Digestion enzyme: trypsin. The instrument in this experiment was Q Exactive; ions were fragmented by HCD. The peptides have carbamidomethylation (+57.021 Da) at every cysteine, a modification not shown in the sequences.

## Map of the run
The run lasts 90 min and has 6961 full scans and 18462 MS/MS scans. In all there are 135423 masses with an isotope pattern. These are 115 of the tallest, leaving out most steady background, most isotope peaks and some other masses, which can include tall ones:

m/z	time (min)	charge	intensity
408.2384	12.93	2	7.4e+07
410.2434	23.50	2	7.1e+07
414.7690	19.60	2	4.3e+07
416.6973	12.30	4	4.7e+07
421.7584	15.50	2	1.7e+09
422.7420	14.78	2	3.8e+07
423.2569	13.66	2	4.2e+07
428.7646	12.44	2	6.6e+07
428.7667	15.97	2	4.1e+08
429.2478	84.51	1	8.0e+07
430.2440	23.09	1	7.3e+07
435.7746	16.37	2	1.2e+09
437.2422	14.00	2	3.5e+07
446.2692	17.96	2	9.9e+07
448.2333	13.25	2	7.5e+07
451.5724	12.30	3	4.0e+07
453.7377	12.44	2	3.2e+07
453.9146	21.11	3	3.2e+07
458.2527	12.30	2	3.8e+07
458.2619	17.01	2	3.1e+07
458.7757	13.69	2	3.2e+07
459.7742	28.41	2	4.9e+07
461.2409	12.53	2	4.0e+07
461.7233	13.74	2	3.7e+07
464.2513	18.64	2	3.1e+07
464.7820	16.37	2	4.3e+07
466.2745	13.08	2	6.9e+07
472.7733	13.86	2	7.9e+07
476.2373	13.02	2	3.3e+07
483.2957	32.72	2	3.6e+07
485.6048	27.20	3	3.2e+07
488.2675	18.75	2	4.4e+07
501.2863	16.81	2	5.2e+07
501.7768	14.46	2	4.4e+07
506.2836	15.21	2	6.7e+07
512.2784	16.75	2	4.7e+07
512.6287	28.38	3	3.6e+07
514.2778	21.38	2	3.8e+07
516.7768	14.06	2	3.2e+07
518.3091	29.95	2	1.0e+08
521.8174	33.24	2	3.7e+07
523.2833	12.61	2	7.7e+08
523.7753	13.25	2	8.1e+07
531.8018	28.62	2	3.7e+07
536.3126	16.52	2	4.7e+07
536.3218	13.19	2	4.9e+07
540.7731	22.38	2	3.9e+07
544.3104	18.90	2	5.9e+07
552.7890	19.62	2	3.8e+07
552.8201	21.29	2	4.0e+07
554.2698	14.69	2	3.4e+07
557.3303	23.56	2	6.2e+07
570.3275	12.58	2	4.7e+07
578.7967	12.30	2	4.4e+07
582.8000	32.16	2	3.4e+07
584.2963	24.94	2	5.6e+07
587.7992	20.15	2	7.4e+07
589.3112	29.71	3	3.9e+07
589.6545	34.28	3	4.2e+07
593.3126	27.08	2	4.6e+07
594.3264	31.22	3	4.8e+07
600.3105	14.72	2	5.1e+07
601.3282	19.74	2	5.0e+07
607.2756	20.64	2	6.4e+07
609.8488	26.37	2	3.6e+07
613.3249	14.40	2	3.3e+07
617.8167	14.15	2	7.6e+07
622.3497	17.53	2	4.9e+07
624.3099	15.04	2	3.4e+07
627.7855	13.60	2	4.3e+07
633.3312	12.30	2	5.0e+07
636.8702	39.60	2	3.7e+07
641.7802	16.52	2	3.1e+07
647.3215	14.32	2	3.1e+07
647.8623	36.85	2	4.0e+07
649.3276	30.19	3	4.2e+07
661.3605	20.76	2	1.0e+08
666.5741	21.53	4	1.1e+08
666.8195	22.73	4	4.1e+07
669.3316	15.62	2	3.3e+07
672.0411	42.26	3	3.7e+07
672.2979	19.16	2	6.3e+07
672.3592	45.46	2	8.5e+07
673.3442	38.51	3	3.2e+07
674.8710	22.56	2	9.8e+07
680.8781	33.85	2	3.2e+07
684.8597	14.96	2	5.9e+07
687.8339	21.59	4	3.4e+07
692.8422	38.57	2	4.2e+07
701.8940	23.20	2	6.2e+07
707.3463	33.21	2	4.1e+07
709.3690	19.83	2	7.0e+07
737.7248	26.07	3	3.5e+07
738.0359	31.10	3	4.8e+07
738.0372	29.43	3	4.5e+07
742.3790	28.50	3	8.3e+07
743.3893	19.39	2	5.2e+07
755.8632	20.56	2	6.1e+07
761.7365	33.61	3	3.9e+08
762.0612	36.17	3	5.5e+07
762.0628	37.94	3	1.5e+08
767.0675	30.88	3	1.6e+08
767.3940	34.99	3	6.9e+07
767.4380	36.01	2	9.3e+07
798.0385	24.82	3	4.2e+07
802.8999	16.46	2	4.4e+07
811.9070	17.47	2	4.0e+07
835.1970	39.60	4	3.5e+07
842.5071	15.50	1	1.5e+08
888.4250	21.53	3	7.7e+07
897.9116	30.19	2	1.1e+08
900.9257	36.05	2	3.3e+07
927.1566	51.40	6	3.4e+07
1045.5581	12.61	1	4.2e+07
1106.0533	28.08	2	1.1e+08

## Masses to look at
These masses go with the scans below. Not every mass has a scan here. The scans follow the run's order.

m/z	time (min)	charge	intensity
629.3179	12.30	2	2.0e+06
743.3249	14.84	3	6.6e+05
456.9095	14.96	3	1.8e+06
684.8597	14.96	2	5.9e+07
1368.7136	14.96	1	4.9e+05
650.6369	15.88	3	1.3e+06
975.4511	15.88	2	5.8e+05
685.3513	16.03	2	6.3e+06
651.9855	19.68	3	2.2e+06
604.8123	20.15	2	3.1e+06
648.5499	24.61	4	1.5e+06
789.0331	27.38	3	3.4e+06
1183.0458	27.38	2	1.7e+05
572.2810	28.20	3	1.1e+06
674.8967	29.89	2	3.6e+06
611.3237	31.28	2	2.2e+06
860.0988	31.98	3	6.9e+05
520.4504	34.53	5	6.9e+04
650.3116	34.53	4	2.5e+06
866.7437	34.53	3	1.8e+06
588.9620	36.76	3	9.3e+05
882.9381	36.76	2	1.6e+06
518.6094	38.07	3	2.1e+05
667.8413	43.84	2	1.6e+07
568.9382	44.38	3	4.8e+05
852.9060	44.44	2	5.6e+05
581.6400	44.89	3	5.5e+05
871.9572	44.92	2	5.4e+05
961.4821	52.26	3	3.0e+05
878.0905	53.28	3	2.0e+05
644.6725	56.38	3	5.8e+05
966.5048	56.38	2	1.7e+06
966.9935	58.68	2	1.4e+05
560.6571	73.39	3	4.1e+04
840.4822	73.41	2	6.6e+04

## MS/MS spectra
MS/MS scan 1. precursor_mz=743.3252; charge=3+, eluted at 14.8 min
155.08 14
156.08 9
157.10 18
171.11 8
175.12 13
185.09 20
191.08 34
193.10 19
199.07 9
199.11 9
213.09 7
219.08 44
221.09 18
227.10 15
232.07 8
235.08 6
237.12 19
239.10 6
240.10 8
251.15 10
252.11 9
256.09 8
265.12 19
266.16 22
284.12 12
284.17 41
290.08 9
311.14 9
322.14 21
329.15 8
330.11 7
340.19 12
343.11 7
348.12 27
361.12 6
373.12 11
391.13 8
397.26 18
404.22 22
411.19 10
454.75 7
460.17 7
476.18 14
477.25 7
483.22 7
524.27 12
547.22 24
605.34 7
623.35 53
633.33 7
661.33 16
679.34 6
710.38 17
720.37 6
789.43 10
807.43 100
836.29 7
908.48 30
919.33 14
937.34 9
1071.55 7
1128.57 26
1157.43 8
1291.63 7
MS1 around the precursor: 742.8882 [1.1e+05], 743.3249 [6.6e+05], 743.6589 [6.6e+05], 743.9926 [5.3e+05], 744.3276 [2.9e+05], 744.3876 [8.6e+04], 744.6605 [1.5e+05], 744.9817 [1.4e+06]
Sequence: M[+15.9949]AEQACTTYGYEPSPKLHE
How sure: 90%
Matched peaks:
155.08	b2-CH4SO
191.08	a2
219.08	b2
284.12	b3-CH4SO
311.14	internal-AEQ-H2O
322.14	internal-TYG
329.15	internal-AEQ
330.11	b3-H2O
348.12	b3
404.22	y7(2+)
411.19	internal-EPSP
476.18	b4
483.22	b5-CH4SO
547.22	b5
605.34	y5-H2O
623.35	y5
710.38	y6
789.43	y7-H2O
807.43	y7

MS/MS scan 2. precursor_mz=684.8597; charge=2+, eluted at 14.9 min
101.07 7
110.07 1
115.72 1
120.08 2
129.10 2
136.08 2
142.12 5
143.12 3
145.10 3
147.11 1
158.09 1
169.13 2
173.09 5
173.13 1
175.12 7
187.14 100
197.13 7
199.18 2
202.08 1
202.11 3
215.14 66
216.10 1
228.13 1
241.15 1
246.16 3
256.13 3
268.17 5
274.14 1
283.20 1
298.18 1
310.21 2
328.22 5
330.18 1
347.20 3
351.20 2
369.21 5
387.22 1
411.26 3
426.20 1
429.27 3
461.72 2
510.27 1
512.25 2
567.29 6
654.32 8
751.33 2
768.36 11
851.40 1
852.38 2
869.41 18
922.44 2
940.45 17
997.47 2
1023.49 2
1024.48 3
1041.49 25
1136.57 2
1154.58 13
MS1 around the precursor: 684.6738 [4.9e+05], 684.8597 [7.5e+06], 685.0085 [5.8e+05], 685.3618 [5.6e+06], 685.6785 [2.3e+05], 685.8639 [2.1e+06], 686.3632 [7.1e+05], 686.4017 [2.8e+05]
Sequence: TIITATNSGYTAR
How sure: 99%
Matched peaks:
136.08	Y immonium
145.10	internal-TA-CO
158.09	y1-NH3
173.09	internal-TA
175.12	y1
187.14	a2
197.13	b2-H2O
202.08	internal-NS
215.14	b2
216.10	internal-TN
246.16	y2
256.13	internal-TAT-H2O
274.14	internal-TAT
310.21	b3-H2O
328.22	b3
330.18	y3-NH3
347.20	y3
387.22	internal-ITAT
411.26	b4-H2O
426.20	y8-H2O(2+)
429.27	b4
461.72	y9-H2O(2+)
510.27	y4
512.25	y10-H2O(2+)
567.29	y5
654.32	y6
751.33	y7-NH3
768.36	y7
851.40	y8-H2O
852.38	y8-NH3
869.41	y8
922.44	y9-H2O
940.45	y9
1023.49	y10-H2O
1041.49	y10
1136.57	y11-H2O
1154.58	y11

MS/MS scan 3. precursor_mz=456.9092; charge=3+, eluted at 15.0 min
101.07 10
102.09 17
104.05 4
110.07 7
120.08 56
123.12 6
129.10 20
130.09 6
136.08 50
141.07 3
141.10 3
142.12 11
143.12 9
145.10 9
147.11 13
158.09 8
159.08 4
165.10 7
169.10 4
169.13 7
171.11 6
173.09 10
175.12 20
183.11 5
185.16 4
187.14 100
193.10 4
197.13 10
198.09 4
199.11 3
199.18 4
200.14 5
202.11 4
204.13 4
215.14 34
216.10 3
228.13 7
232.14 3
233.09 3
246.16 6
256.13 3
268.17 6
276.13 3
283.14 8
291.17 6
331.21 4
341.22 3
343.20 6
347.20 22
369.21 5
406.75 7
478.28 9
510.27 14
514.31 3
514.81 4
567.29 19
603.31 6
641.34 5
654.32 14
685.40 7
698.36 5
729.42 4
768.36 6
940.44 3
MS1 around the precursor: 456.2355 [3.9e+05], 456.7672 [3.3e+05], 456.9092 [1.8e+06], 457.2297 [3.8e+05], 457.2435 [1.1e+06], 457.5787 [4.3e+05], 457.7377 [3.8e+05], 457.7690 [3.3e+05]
Same neutral mass as scan 2, in a different charge state and at about the same time. Recurring here: that scan's y1, y2, y3, y4, y5, y6, y7 and y9.
Sequence: TIITATNSGYTAR
How sure: 99%
Matched peaks:
136.08	Y immonium
145.10	internal-TA-CO
158.09	y1-NH3
165.10	y3-H2O(2+)
173.09	internal-TA
175.12	y1
187.14	a2
197.13	b2-H2O
198.09	internal-TN-H2O
215.14	b2
216.10	internal-TN
246.16	y2
347.20	y3
510.27	y4
567.29	y5
654.32	y6
768.36	y7
940.44	y9

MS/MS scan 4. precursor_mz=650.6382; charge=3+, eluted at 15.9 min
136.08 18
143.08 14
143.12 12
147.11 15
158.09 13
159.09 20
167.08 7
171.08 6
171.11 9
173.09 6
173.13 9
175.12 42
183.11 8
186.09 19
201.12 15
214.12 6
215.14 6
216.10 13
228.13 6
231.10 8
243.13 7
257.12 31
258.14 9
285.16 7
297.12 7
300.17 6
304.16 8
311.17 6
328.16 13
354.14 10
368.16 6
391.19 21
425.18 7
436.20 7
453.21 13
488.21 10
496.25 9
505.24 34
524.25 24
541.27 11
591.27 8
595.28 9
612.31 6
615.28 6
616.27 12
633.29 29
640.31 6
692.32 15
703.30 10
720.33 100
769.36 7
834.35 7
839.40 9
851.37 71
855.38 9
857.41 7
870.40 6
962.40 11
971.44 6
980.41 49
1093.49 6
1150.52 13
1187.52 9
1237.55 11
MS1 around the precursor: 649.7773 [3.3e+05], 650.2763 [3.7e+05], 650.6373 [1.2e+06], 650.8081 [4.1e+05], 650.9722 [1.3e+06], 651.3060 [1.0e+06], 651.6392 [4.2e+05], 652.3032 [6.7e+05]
Sequence: AANAGGVATSGLEMSQNSER
How sure: 99%
Matched peaks:
143.08	b2
143.12	internal-VA-CO
158.09	y1-NH3
171.11	internal-VA
173.09	internal-AT
175.12	y1
186.09	internal-AN
214.12	internal-GGV
215.14	internal-LE-CO
216.10	internal-SQ
228.13	internal-GVA
243.13	internal-LE
257.12	b3
258.14	internal-SGL
285.16	internal-AGGV
300.17	a4
304.16	y2
328.16	b4
368.16	b5-NH3
391.19	y3
425.18	b6-NH3
488.21	y4-NH3
505.24	y4
524.25	b7-NH3
541.27	b7
595.28	b8-NH3
612.31	b8
615.28	y5-H2O
616.27	y5-NH3
633.29	y5
703.30	y6-NH3
720.33	y6
834.35	y7-NH3
839.40	b11-H2O
851.37	y7
857.41	b11
962.40	y8-H2O
980.41	y8
1093.49	y9
1150.52	y10
1237.55	y11

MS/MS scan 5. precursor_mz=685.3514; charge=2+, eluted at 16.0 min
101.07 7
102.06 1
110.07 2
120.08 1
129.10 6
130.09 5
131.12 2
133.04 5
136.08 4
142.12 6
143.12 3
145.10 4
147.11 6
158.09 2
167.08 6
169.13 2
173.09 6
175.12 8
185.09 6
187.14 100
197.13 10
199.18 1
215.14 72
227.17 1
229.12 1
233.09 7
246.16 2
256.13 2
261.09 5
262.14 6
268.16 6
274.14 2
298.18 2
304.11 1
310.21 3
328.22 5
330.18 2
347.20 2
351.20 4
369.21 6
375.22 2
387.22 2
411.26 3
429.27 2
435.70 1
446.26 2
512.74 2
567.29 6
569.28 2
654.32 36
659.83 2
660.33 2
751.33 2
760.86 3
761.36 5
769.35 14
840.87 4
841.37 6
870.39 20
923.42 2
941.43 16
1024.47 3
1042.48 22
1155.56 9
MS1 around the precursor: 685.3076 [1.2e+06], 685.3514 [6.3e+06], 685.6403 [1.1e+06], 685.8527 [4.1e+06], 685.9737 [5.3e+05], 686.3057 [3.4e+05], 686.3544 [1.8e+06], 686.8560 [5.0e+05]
Relative to scan 3, this peptide measures about 0.98 Da heavier. Recurring here: that scan's b2, y1, y2, y3, y5 and y6. Moved by the same mass: scan 3's y7 to 769.35, y9 to 941.43.
Sequence: TIITATN[+0.9840]SGYTAR
How sure: 99%
Matched peaks:
136.08	Y immonium
145.10	internal-TA-CO
158.09	y1-NH3
173.09	internal-TA
175.12	y1
187.14	a2
197.13	b2-H2O
199.18	internal-II-CO
215.14	b2
227.17	internal-II
246.16	y2
256.13	internal-TAT-H2O
274.14	internal-TAT
304.11	internal-TN[+0.9840]S
310.21	b3-H2O
328.22	b3
330.18	y3-NH3
347.20	y3
387.22	internal-ITAT
411.26	b4-H2O
429.27	b4
435.70	y8(2+)
512.74	y10-H2O(2+)
567.29	y5
569.28	y11-H2O(2+)
654.32	y6
751.33	y7-H2O
769.35	y7
870.39	y8
923.42	y9-H2O
941.43	y9
1024.47	y10-H2O
1042.48	y10
1155.56	y11

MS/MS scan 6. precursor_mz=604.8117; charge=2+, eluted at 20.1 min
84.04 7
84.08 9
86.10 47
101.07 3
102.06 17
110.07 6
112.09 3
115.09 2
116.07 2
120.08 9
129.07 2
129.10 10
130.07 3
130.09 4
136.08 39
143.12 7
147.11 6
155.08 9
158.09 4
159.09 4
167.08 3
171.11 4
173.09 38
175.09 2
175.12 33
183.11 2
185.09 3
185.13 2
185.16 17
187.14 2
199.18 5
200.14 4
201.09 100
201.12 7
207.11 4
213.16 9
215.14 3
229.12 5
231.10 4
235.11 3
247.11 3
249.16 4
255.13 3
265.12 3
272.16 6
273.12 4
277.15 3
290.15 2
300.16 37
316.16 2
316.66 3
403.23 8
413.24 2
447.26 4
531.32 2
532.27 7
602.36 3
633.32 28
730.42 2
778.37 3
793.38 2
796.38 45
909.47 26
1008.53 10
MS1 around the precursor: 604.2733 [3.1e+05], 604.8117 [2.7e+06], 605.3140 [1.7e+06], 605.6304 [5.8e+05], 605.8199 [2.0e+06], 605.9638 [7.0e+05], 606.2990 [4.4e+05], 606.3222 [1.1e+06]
Sequence: AEVLYTEIDR
How sure: 99%
Matched peaks:
84.04	E-H2O immonium
86.10	L/I immonium
102.06	E immonium
112.09	R-NH3 immonium
136.08	Y immonium
158.09	y1-NH3
173.09	a2
175.12	y1
185.16	internal-VL-CO
201.09	b2
201.12	internal-EV-CO
213.16	internal-VL
229.12	internal-EV
231.10	internal-TE
247.11	internal-YT-H2O
249.16	internal-LY-CO
265.12	internal-YT
272.16	a3
273.12	y2-NH3
277.15	internal-LY
290.15	y2
300.16	b3
403.23	y3
413.24	b4
532.27	y4
633.32	y5
778.37	y6-H2O
796.38	y6
909.47	y7
1008.53	y8

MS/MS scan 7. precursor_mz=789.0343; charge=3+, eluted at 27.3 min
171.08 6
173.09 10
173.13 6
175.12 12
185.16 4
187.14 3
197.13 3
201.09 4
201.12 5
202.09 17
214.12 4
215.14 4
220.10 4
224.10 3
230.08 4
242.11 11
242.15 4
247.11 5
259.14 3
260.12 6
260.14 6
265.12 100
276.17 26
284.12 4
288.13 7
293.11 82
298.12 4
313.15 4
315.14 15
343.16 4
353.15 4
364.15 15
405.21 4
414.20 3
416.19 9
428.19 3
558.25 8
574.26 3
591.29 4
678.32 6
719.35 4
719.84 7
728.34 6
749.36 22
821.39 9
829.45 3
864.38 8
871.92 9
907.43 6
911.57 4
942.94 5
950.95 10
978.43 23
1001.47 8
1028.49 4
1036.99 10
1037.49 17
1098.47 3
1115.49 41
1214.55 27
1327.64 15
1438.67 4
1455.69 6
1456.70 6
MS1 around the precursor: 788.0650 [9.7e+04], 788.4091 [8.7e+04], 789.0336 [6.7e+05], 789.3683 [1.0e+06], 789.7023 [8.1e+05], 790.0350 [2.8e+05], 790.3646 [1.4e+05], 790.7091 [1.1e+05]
Sequence: YEATSATWQIVHNDASWETR
How sure: 99%
Matched peaks:
173.09	internal-AT
175.12	y1
201.09	internal-EA
230.08	internal-ND
242.11	internal-ATS-H2O
242.15	internal-QI
259.14	y2-NH3
260.12	internal-ATS
260.14	internal-TW-CO
265.12	a2
276.17	y2
288.13	internal-TW
293.11	b2
315.14	internal-WQ
364.15	b3
405.21	y3
416.19	internal-TWQ
558.25	y9(2+)
574.26	y4-NH3
591.29	y4
678.32	y5
719.35	y12-H2O(2+)
719.84	y12-NH3(2+)
749.36	y6
821.39	y13(2+)
864.38	y7
871.92	y14(2+)
907.43	y15(2+)
950.95	y16(2+)
978.43	y8
1001.47	y17(2+)
1028.49	y18-NH3(2+)
1036.99	y18(2+)
1037.49	y18(2+) iso1
1098.47	y9-NH3
1115.49	y9
1214.55	y10
1327.64	y11
1438.67	y12-NH3
1455.69	y12
1456.70	y12 iso1

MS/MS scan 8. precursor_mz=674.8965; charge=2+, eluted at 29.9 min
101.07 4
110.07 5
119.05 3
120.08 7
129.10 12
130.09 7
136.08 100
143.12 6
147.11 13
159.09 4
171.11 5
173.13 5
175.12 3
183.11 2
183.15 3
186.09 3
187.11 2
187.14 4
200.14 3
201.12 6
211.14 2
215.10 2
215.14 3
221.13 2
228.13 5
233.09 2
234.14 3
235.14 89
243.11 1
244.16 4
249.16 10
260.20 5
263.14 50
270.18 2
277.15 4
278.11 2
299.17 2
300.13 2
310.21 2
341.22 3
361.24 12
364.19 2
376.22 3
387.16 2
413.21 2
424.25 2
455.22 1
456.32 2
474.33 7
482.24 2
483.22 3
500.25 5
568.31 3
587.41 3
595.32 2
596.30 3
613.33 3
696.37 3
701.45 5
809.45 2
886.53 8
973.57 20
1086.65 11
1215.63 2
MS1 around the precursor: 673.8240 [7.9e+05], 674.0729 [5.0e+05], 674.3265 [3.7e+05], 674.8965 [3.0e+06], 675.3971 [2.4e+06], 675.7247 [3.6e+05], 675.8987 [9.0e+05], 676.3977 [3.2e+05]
Sequence: VYLSGQNLLTIK
How sure: 50%
Other contenders: VYLSGQNLLTLK (50%)
Matched peaks for the first candidate:
101.07	Q immonium
129.10	y1-H2O
130.09	y1-NH3
136.08	Y immonium
147.11	y1
173.13	internal-LS-CO
183.11	internal-LS-H2O
186.09	internal-GQ
187.14	internal-LT-CO
200.14	internal-NL-CO
201.12	internal-LS
215.14	internal-LT
228.13	internal-NL
235.14	a2
243.11	internal-QN
249.16	internal-YL-CO
260.20	y2
263.14	b2
277.15	internal-YL
300.13	internal-GQN
341.22	internal-NLL
361.24	y3
364.19	internal-YLS
376.22	b3
387.16	internal-SGQN
413.21	internal-GQNL
456.32	y4-H2O
474.33	y4
587.41	y5
701.45	y6
886.53	y8
973.57	y9
1086.65	y10

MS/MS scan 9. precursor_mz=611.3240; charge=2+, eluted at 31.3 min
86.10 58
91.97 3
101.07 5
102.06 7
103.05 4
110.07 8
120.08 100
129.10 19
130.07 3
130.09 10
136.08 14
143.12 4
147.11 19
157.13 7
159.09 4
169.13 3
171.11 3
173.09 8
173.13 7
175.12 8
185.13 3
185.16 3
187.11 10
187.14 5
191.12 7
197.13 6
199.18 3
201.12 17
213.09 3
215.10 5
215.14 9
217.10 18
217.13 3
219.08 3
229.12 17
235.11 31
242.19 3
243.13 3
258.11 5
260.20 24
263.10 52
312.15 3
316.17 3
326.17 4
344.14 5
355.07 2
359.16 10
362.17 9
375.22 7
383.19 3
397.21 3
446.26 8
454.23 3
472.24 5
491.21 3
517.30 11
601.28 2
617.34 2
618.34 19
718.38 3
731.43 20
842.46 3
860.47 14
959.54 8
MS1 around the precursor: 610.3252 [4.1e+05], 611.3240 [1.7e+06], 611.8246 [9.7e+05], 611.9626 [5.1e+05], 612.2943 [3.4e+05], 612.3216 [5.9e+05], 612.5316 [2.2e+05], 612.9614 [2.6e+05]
Sequence: FDIDLTAADLK
How sure: 99%
Matched peaks:
86.10	L/I immonium
120.08	F immonium
129.10	y1-H2O
130.09	y1-NH3
147.11	y1
173.09	internal-TA
187.14	internal-LT-CO
197.13	internal-LT-H2O
201.12	internal-DI-CO
215.14	internal-LT
229.12	internal-DI
235.11	a2
242.19	y2-H2O
258.11	internal-AAD
260.20	y2
263.10	b2
344.14	internal-DID
359.16	internal-TAAD
375.22	y3
446.26	y4
491.21	b4
517.30	y5
618.34	y6
731.43	y7
959.54	y9

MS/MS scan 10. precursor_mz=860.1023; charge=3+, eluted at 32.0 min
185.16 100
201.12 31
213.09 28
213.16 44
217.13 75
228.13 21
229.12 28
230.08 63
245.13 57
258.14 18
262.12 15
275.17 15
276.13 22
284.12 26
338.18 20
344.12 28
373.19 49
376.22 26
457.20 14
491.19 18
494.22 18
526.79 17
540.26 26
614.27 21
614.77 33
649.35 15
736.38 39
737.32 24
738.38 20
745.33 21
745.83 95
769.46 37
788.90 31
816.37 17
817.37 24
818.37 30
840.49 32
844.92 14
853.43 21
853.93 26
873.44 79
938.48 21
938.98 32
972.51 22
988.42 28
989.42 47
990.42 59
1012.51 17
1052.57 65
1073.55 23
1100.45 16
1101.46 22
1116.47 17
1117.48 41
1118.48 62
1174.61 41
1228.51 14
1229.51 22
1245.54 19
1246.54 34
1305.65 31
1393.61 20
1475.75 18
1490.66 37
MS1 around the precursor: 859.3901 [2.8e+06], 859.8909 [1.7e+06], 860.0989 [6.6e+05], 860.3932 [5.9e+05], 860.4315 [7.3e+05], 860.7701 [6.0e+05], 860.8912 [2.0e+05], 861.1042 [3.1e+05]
Sequence: VLNDNFGIETGLMTTVHSTTATQK
How sure: 99%
Matched peaks:
185.16	a2
213.16	b2
258.14	y2-NH3
275.17	y2
344.12	internal-NDN
376.22	y3
457.20	internal-LNDN
491.19	internal-NDNF
649.35	y6
736.38	y7
738.38	y14(2+)
788.90	y15(2+)
844.92	y16-NH3(2+)
853.43	y16(2+)
853.93	y16(2+) iso1
873.44	b8
938.48	y18(2+)
938.98	y18(2+) iso1
972.51	y9
1073.55	y10
1174.61	y11
1305.65	y12
1475.75	y14
Another precursor seems to contribute: VEPFQQGDFEAMYR, 2+, precursor 858.89. Ions: b2 229.12, y2 338.18, y4 540.26, y6 816.37, y8 988.42, y9 1116.47

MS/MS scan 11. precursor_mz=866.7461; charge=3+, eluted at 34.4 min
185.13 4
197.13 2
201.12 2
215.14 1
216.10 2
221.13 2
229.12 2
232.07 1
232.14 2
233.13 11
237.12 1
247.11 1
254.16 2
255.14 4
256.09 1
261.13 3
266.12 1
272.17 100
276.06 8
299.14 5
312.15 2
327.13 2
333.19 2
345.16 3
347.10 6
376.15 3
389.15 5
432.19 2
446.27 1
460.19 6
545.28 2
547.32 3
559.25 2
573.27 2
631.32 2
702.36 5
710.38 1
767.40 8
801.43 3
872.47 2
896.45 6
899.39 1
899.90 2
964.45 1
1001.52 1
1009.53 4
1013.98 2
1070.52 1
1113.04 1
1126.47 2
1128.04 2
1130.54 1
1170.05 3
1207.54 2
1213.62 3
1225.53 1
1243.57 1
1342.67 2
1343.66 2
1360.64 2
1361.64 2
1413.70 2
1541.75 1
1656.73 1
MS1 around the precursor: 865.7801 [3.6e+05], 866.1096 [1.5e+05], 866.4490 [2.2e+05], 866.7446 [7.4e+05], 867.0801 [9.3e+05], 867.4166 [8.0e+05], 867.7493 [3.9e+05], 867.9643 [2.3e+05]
Sequence: IACDLVDEGHKTEEEAVAMIDPR
How sure: 99%
Matched peaks:
185.13	b2
201.12	internal-DL-CO
229.12	internal-DL
232.07	internal-AC
254.16	y2-H2O
255.14	y2-NH3
272.17	y2
276.06	internal-CD
345.16	b3
347.10	internal-ACD
389.15	internal-CDL
432.19	a4
460.19	b4
545.28	a5
573.27	b5
631.32	y5
702.36	y6
801.43	y7
872.47	y8
899.39	b16(2+)
899.90	b16(2+) iso1
1130.54	y10
1207.54	y21(2+)
1360.64	y12
1361.64	y12 iso1

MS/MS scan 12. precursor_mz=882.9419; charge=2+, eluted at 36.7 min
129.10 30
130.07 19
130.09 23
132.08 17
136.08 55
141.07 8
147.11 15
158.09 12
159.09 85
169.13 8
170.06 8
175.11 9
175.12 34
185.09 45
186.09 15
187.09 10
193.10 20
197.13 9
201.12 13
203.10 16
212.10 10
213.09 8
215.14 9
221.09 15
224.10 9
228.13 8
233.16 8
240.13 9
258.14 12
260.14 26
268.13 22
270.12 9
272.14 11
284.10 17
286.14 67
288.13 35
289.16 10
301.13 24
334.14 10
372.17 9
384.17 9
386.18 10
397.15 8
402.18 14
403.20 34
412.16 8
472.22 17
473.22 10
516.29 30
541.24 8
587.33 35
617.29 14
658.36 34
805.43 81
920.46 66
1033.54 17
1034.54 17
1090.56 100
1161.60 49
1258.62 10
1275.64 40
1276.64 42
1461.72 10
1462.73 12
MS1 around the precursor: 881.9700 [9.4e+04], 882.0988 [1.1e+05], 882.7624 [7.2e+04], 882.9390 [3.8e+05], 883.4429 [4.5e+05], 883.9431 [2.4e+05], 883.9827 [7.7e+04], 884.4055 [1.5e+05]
Sequence: TTTWNAGIDFAALNNR
How sure: 99%
Matched peaks:
158.09	y1-NH3
159.09	W immonium
175.11	a2
175.12	y1
185.09	b2-H2O
186.09	internal-NA
203.10	b2
228.13	internal-LN
260.14	internal-TW-CO
270.12	internal-TW-H2O
272.14	y2-NH3
286.14	b3-H2O
288.13	internal-TW
289.16	y2
301.13	internal-WN
334.14	internal-DFA
372.17	internal-WNA
384.17	internal-TWN-H2O
386.18	y3-NH3
402.18	internal-TWN
403.20	y3
472.22	b4-H2O
473.22	internal-TWNA
516.29	y4
587.33	y5
658.36	y6
805.43	y7
920.46	y8
1033.54	y9
1034.54	y9 iso1
1090.56	y10
1161.60	y11
1258.62	y12-NH3
1275.64	y12
1276.64	y12 iso1
1461.72	y13
1462.73	y13 iso1

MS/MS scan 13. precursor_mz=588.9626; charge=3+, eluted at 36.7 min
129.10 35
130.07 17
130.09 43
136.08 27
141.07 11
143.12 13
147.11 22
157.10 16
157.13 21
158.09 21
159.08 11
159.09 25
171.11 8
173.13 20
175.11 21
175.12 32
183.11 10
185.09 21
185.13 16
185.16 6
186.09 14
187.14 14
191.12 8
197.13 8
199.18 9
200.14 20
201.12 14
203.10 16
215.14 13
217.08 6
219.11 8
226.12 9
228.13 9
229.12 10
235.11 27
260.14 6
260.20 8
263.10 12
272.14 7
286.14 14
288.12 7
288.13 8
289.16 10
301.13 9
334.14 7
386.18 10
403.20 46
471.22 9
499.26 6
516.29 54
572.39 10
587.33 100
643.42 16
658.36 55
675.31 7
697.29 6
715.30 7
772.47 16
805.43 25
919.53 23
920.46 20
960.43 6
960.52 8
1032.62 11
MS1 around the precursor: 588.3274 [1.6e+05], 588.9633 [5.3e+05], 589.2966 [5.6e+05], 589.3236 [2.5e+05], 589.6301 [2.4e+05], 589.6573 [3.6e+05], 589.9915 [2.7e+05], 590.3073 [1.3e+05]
The same neutral mass as scan 12, at another charge and at about the same time. Shared peaks include that scan's y1, y2, y3, y4, y5, y6, y7 and y8.
Sequence: TTTWNAGIDFAALNNR
How sure: 99%
Matched peaks:
143.12	internal-GI-CO
157.13	internal-AL-CO
158.09	y1-NH3
159.09	W immonium
171.11	internal-GI
175.11	a2
175.12	y1
185.09	b2-H2O
185.13	internal-AL
186.09	internal-NA
191.12	internal-FA-CO
200.14	internal-LN-CO
201.12	internal-ID-CO
203.10	b2
219.11	internal-FA
228.13	internal-LN
229.12	internal-ID
235.11	internal-DF-CO
260.14	internal-TW-CO
263.10	internal-DF
272.14	y2-NH3
286.14	b3-H2O
288.13	internal-TW
289.16	y2
301.13	internal-WN
334.14	internal-DFA
386.18	y3-NH3
403.20	y3
499.26	y4-NH3
516.29	y4
587.33	y5
658.36	y6
675.31	b6
715.30	b7-NH3
805.43	y7
920.46	y8
Another precursor seems to contribute: TTLAESMLFEAGVIKR, 3+, precursor 589.32. Ions: y5 572.39, y6 643.42, y7 772.47, y8 919.53, y9 1032.62

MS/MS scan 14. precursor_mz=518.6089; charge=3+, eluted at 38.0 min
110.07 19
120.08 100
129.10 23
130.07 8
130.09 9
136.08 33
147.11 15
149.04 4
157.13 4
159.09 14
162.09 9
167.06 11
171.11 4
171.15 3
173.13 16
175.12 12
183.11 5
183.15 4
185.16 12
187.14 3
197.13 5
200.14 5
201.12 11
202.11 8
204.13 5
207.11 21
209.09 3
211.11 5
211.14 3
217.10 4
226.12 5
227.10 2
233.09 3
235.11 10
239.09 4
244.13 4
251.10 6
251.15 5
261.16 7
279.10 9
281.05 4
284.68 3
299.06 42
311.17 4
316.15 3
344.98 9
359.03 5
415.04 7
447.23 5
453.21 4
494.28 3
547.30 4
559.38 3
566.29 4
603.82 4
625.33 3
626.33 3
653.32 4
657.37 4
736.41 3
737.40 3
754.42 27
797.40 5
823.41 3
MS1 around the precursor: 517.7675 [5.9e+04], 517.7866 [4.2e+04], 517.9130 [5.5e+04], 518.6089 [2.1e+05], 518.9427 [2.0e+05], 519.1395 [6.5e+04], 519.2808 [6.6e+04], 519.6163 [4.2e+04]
Sequence: FSLSDLHPPLWNK
How sure: 99%
Matched peaks:
110.07	H immonium
120.08	F immonium
129.10	y1-H2O
130.09	y1-NH3
147.11	y1
159.09	W immonium
173.13	internal-SL-CO
183.11	internal-SL-H2O
183.15	internal-PL-CO
201.12	internal-SL
207.11	a2
211.14	internal-PL
217.10	b2-H2O
235.11	b2
244.13	y2-NH3
251.15	internal-LH
261.16	y2
316.15	internal-LSD
447.23	y3
453.21	internal-SDLH
494.28	y8-NH3(2+)
603.82	y10(2+)
657.37	y5
737.40	y6-NH3
754.42	y6

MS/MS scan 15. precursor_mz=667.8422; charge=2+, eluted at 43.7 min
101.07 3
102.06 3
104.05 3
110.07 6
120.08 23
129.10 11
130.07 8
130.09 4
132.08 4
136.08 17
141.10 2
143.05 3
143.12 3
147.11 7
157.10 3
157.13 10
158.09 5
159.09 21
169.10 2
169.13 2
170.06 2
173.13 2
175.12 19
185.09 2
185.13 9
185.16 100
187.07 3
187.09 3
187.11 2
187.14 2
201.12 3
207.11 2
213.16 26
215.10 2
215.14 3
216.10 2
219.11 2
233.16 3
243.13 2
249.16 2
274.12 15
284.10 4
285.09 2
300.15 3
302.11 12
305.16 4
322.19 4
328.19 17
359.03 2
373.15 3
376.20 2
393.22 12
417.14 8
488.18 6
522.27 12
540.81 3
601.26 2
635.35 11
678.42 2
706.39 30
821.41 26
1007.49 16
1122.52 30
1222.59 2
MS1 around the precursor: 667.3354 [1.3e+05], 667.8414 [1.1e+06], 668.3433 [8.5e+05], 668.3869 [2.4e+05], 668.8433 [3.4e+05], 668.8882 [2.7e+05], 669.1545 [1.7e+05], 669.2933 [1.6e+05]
Sequence: not identified

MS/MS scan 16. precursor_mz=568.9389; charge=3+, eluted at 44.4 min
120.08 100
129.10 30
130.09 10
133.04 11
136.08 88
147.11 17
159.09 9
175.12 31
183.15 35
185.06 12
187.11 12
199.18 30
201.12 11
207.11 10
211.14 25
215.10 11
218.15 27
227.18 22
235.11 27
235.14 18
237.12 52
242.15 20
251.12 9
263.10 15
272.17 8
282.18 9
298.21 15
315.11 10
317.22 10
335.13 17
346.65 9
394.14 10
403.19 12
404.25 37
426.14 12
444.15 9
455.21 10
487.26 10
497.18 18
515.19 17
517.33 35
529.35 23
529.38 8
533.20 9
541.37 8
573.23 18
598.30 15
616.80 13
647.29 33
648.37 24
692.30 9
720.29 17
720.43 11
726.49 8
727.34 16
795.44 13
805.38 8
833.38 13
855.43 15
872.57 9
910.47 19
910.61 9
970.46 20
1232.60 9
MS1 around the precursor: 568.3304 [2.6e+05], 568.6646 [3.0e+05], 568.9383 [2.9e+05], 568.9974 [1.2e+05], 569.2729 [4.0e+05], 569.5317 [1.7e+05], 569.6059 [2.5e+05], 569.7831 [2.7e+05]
Sequence: EACTAYVDFMISVAK
How sure: 99%
Matched peaks:
120.08	F immonium
129.10	y1-H2O
130.09	y1-NH3
133.04	C(cam) immonium
136.08	Y immonium
147.11	y1
201.12	y2-NH3
218.15	y2
317.22	y3
394.14	internal-DFM
404.25	y4
444.15	b4-H2O
515.19	b5-H2O
517.33	y5
533.20	b5
648.37	y6
795.44	y7
910.47	y8

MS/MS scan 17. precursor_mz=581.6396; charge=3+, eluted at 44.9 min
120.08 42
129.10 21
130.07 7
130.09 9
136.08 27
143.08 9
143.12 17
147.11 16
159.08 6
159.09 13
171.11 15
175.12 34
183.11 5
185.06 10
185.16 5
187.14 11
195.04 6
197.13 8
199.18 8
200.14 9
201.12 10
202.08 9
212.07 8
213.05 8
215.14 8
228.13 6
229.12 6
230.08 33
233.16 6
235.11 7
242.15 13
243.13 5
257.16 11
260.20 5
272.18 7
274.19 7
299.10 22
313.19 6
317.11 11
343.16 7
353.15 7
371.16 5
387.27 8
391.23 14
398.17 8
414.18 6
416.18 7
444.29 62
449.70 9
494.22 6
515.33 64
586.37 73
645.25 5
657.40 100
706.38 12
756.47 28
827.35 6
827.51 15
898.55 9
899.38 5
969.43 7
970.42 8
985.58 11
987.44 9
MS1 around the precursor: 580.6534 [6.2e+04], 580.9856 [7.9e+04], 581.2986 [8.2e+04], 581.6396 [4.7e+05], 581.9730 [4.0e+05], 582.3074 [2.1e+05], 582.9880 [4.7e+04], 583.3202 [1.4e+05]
Sequence: DNSVNDLSAAVAAAGIVR
How sure: 99%
Matched peaks:
143.08	internal-AA
143.12	internal-AV-CO
159.08	internal-SA
171.11	internal-AV
175.12	y1
183.11	internal-LS-H2O
201.12	internal-LS
202.08	a2
212.07	b2-H2O
213.05	b2-NH3
229.12	internal-DL
230.08	b2
242.15	internal-AAV
257.16	y2-NH3
274.19	y2
299.10	b3-H2O
313.19	internal-AAVA
317.11	b3
343.16	internal-NDL
387.27	y3
398.17	b4-H2O
416.18	b4
444.29	y4
515.33	y5
586.37	y6
645.25	b6
657.40	y7
756.47	y8
827.35	b8-H2O
827.51	y9
898.55	y10
899.38	b9-NH3
969.43	b10-H2O
970.42	b10-H2O iso1
985.58	y11
987.44	b10

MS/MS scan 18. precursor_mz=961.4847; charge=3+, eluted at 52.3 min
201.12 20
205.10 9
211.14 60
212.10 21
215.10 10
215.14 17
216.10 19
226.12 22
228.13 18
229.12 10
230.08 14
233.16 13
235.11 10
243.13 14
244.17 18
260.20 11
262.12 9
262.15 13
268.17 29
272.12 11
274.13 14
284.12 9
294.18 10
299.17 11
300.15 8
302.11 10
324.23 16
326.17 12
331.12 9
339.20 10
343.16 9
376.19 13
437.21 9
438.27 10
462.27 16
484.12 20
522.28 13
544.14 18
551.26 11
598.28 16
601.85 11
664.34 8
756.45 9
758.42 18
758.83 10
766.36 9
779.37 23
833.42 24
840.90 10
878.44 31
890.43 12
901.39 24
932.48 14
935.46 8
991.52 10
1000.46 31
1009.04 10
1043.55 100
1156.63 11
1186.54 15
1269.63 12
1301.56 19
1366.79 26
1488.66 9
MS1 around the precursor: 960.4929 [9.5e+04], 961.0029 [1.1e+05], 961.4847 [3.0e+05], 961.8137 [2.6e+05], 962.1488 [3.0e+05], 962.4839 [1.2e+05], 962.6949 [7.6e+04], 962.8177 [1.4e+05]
Sequence: NSNNRWEVWDNTPLLPLGNTDWLK
How sure: 90%
Matched peaks:
260.20	y2
268.17	internal-PLG
324.23	internal-PLL
331.12	internal-DNT
522.28	y9(2+)
598.28	internal-PLGNTD
758.83	b12(2+)
833.42	y7
901.39	b7
991.52	y17(2+)
1000.46	b8
1043.55	y9
1156.63	y10
1186.54	b9
1301.56	b10

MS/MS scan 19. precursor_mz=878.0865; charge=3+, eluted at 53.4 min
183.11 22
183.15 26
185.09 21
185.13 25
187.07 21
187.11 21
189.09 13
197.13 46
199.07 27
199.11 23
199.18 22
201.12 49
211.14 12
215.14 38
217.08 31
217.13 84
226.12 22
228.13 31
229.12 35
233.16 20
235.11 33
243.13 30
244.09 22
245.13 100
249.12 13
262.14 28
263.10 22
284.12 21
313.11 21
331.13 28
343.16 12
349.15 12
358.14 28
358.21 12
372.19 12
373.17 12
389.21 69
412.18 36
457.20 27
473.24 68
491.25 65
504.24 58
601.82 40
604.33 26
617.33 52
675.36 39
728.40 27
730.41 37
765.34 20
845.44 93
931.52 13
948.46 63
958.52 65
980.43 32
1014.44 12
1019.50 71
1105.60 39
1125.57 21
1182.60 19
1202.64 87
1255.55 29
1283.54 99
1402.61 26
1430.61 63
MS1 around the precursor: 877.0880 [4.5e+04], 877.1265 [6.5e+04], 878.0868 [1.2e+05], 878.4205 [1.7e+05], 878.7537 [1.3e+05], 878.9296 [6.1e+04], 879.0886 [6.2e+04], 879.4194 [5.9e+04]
Sequence: LDDTRYTDSSEFPFIDILDGGQK
How sure: 99%
Matched peaks:
201.12	a2
229.12	b2
343.16	internal-LDGG
358.14	internal-DGGQ
358.21	internal-PFI
372.19	y4-NH3
389.21	y4
473.24	internal-PFID
504.24	y5
601.82	y11(2+)
617.33	y6
675.36	y12(2+)
730.41	y7
845.44	y8
958.52	y9
980.43	b8
1105.60	y10
1202.64	y11
1255.55	a11
1283.54	b11
1402.61	a12
1430.61	b12

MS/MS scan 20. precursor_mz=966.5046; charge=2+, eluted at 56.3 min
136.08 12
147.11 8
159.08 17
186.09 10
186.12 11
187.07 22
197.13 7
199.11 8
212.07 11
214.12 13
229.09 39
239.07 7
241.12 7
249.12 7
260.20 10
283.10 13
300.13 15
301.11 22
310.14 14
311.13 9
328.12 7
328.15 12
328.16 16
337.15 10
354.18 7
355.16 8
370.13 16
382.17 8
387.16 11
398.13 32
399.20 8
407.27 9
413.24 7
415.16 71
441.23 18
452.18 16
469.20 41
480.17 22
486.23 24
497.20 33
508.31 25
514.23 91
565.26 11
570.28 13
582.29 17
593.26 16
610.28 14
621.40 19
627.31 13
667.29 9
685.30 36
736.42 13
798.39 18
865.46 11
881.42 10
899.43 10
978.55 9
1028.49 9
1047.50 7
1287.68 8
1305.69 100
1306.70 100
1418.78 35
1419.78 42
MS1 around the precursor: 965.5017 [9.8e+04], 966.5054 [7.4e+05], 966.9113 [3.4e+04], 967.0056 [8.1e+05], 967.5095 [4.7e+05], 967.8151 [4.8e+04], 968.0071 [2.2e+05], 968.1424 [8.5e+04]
Sequence: DANNVLPTEIEDITFLK
How sure: 99%
Matched peaks:
147.11	y1
159.08	a2
186.09	internal-AN
186.12	internal-NV-CO
187.07	b2
199.11	internal-PT
214.12	internal-NV
229.09	internal-NN
249.12	internal-TF
260.20	y2
283.10	b3-H2O
300.13	internal-ANN
301.11	b3
310.14	internal-PTE-H2O
328.15	internal-PTE
328.16	internal-NNV
387.16	a4
398.13	b4-NH3
399.20	internal-ANNV
407.27	y3
415.16	b4
441.23	internal-LPTE
486.23	a5
497.20	b5-NH3
508.31	y4
514.23	b5
570.28	internal-PTEIE
610.28	b6-NH3
621.40	y5
627.31	b6
685.30	internal-PTEIED
736.42	y6
865.46	y7
978.55	y8
1287.68	y11-H2O
1305.69	y11
1306.70	y11 iso1
1418.78	y12
1419.78	y12 iso1

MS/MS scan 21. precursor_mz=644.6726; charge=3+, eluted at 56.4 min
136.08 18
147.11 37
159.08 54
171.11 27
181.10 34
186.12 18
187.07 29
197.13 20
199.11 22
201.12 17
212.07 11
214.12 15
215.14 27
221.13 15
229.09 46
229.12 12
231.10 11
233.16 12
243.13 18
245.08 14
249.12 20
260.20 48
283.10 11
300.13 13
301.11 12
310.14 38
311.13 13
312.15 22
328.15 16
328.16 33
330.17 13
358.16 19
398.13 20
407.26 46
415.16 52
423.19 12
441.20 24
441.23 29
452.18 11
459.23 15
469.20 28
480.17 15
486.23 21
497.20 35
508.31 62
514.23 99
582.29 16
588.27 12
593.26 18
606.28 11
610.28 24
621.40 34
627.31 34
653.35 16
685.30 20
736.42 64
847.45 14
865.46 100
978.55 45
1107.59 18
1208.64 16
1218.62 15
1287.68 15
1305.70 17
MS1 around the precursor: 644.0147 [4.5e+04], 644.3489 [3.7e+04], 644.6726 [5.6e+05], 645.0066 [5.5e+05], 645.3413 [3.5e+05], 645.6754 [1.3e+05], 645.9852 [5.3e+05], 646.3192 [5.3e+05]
Same neutral mass as scan 20, at another charge and at about the same time. Recurring here: scan 20's y2, y3, y4, y5, y6, y7, y8 and y11.
Sequence: DANNVLPTEIEDITFLK
How sure: 99%
Matched peaks:
147.11	y1
159.08	a2
171.11	internal-PT-CO
181.10	internal-PT-H2O
186.12	internal-NV-CO
187.07	b2
197.13	internal-IT-H2O
199.11	internal-PT
201.12	internal-DI-CO
214.12	internal-NV
215.14	internal-IT
221.13	internal-TF-CO
229.09	internal-NN
229.12	internal-DI
231.10	internal-TE
243.13	internal-EI
245.08	internal-ED
249.12	internal-TF
260.20	y2
283.10	b3-H2O
300.13	internal-ANN
301.11	b3
310.14	internal-PTE-H2O
312.15	internal-DIT-H2O
328.15	internal-PTE
328.16	internal-NNV
330.17	internal-DIT
358.16	internal-IED
398.13	b4-NH3
407.26	y3
415.16	b4
441.23	internal-LPTE
486.23	a5
497.20	b5-NH3
508.31	y4
514.23	b5
610.28	b6-NH3
621.40	y5
627.31	b6
653.35	y11(2+)
685.30	internal-PTEIED
736.42	y6
847.45	y7-H2O
865.46	y7
978.55	y8
1107.59	y9
1208.64	y10
1287.68	y11-H2O
1305.70	y11

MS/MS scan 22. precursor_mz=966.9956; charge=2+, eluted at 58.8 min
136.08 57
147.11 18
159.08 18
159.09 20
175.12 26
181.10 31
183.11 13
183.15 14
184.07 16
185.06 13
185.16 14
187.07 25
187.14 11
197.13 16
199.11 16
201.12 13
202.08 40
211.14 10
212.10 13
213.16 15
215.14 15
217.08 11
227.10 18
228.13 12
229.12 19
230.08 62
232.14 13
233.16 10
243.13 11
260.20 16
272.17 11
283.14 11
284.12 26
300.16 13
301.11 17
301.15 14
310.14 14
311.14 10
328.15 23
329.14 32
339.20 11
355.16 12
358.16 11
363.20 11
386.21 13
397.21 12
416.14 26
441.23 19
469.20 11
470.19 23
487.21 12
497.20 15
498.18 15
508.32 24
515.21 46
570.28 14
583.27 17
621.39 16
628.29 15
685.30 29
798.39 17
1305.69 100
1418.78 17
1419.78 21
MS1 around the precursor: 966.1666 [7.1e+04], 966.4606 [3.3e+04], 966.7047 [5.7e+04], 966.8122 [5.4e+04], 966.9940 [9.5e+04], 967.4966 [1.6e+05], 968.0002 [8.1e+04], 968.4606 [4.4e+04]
Relative to scan 21, the neutral mass is about 0.98 Da heavier. The peaks in common include scan 21's b2, b3, y1, y2, y4, y5 and y11. Shifted by that mass: scan 21's b4 to 416.14, b5 to 515.21, b6 to 628.29.
Sequence: DANN[+0.9840]VLPTEIEDITFLK
How sure: 90%
Other contenders: DAN[+0.9840]NVLPTEIEDITFLK (5%)
Matched peaks for the first candidate:
147.11	y1
159.08	a2
187.07	b2
260.20	y2
301.11	b3
310.14	internal-PTE-H2O
328.15	internal-PTE
329.14	internal-NN[+0.9840]V
358.16	internal-IED
416.14	b4
441.23	internal-LPTE
487.21	a5
497.20	b5-H2O
498.18	b5-NH3
508.32	y4
515.21	b5
570.28	internal-PTEIE
621.39	y5
628.29	b6
685.30	internal-PTEIED
1305.69	y11
1418.78	y12
1419.78	y12 iso1

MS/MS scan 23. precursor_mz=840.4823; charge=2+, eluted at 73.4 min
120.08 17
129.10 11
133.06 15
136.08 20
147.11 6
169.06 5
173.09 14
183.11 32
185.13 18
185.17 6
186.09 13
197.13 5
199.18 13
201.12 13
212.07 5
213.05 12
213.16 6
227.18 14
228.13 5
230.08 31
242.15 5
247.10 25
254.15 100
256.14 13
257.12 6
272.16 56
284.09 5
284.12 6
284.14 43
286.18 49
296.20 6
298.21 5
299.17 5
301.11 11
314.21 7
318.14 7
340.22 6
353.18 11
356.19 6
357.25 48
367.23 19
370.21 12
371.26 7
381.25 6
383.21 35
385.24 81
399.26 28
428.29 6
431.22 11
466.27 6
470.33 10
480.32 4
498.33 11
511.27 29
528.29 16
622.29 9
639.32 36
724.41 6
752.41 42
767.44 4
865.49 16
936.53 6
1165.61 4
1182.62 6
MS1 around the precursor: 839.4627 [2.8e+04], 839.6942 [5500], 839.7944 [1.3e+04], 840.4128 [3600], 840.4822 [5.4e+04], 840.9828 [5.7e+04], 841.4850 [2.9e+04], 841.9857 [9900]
Sequence: VTALIPWVQQILANN
How sure: 95%
Matched peaks:
133.06	y1
183.11	b2-H2O
201.12	b2
230.08	y2-NH3
247.10	y2
254.15	b3-H2O
272.16	b3
286.18	internal-TAL
298.21	internal-ALI
299.17	internal-LAN
301.11	y3-NH3
318.14	y3
356.19	internal-VQQ
357.25	a4
367.23	b4-H2O
370.21	internal-QQI
383.21	internal-PWV
385.24	b4
399.26	internal-TALI
431.22	y4
470.33	a5
480.32	b5-H2O
498.33	b5
511.27	internal-PWVQ
639.32	internal-PWVQQ
752.41	internal-PWVQQI
1165.61	y10-NH3
1182.62	y10

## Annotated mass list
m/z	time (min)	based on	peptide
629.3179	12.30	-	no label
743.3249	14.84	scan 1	M[+15.9949]AEQACTTYGYEPSPKLHE
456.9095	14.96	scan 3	TIITATNSGYTAR
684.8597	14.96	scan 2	TIITATNSGYTAR
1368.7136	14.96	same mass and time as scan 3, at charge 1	TIITATNSGYTAR
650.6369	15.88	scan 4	AANAGGVATSGLEMSQNSER
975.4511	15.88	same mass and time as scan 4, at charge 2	AANAGGVATSGLEMSQNSER
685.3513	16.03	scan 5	TIITATN[+0.9840]SGYTAR
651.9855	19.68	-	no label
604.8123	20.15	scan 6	AEVLYTEIDR
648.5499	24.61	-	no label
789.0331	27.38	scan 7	YEATSATWQIVHNDASWETR
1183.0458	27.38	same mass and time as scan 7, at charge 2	YEATSATWQIVHNDASWETR
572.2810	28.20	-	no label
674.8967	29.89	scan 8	VYLSGQNLLTIK (I or L uncertain)
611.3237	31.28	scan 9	FDIDLTAADLK
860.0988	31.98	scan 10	VLNDNFGIETGLMTTVHSTTATQK
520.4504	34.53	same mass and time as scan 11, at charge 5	IACDLVDEGHKTEEEAVAMIDPR
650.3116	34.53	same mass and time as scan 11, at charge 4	IACDLVDEGHKTEEEAVAMIDPR
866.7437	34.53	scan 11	IACDLVDEGHKTEEEAVAMIDPR
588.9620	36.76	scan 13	TTTWNAGIDFAALNNR
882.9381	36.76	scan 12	TTTWNAGIDFAALNNR
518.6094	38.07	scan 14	FSLSDLHPPLWNK
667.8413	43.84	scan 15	no label
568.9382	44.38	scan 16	EACTAYVDFMISVAK
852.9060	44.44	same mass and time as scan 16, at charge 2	EACTAYVDFMISVAK
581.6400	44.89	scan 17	DNSVNDLSAAVAAAGIVR
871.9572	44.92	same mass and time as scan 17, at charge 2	DNSVNDLSAAVAAAGIVR
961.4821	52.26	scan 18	NSNNRWEVWDNTPLLPLGNTDWLK
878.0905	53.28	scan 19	LDDTRYTDSSEFPFIDILDGGQK
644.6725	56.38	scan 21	DANNVLPTEIEDITFLK
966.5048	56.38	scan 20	DANNVLPTEIEDITFLK
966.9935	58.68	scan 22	DANN[+0.9840]VLPTEIEDITFLK (site uncertain)
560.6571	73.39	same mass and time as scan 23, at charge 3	VTALIPWVQQILANN
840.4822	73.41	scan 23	VTALIPWVQQILANN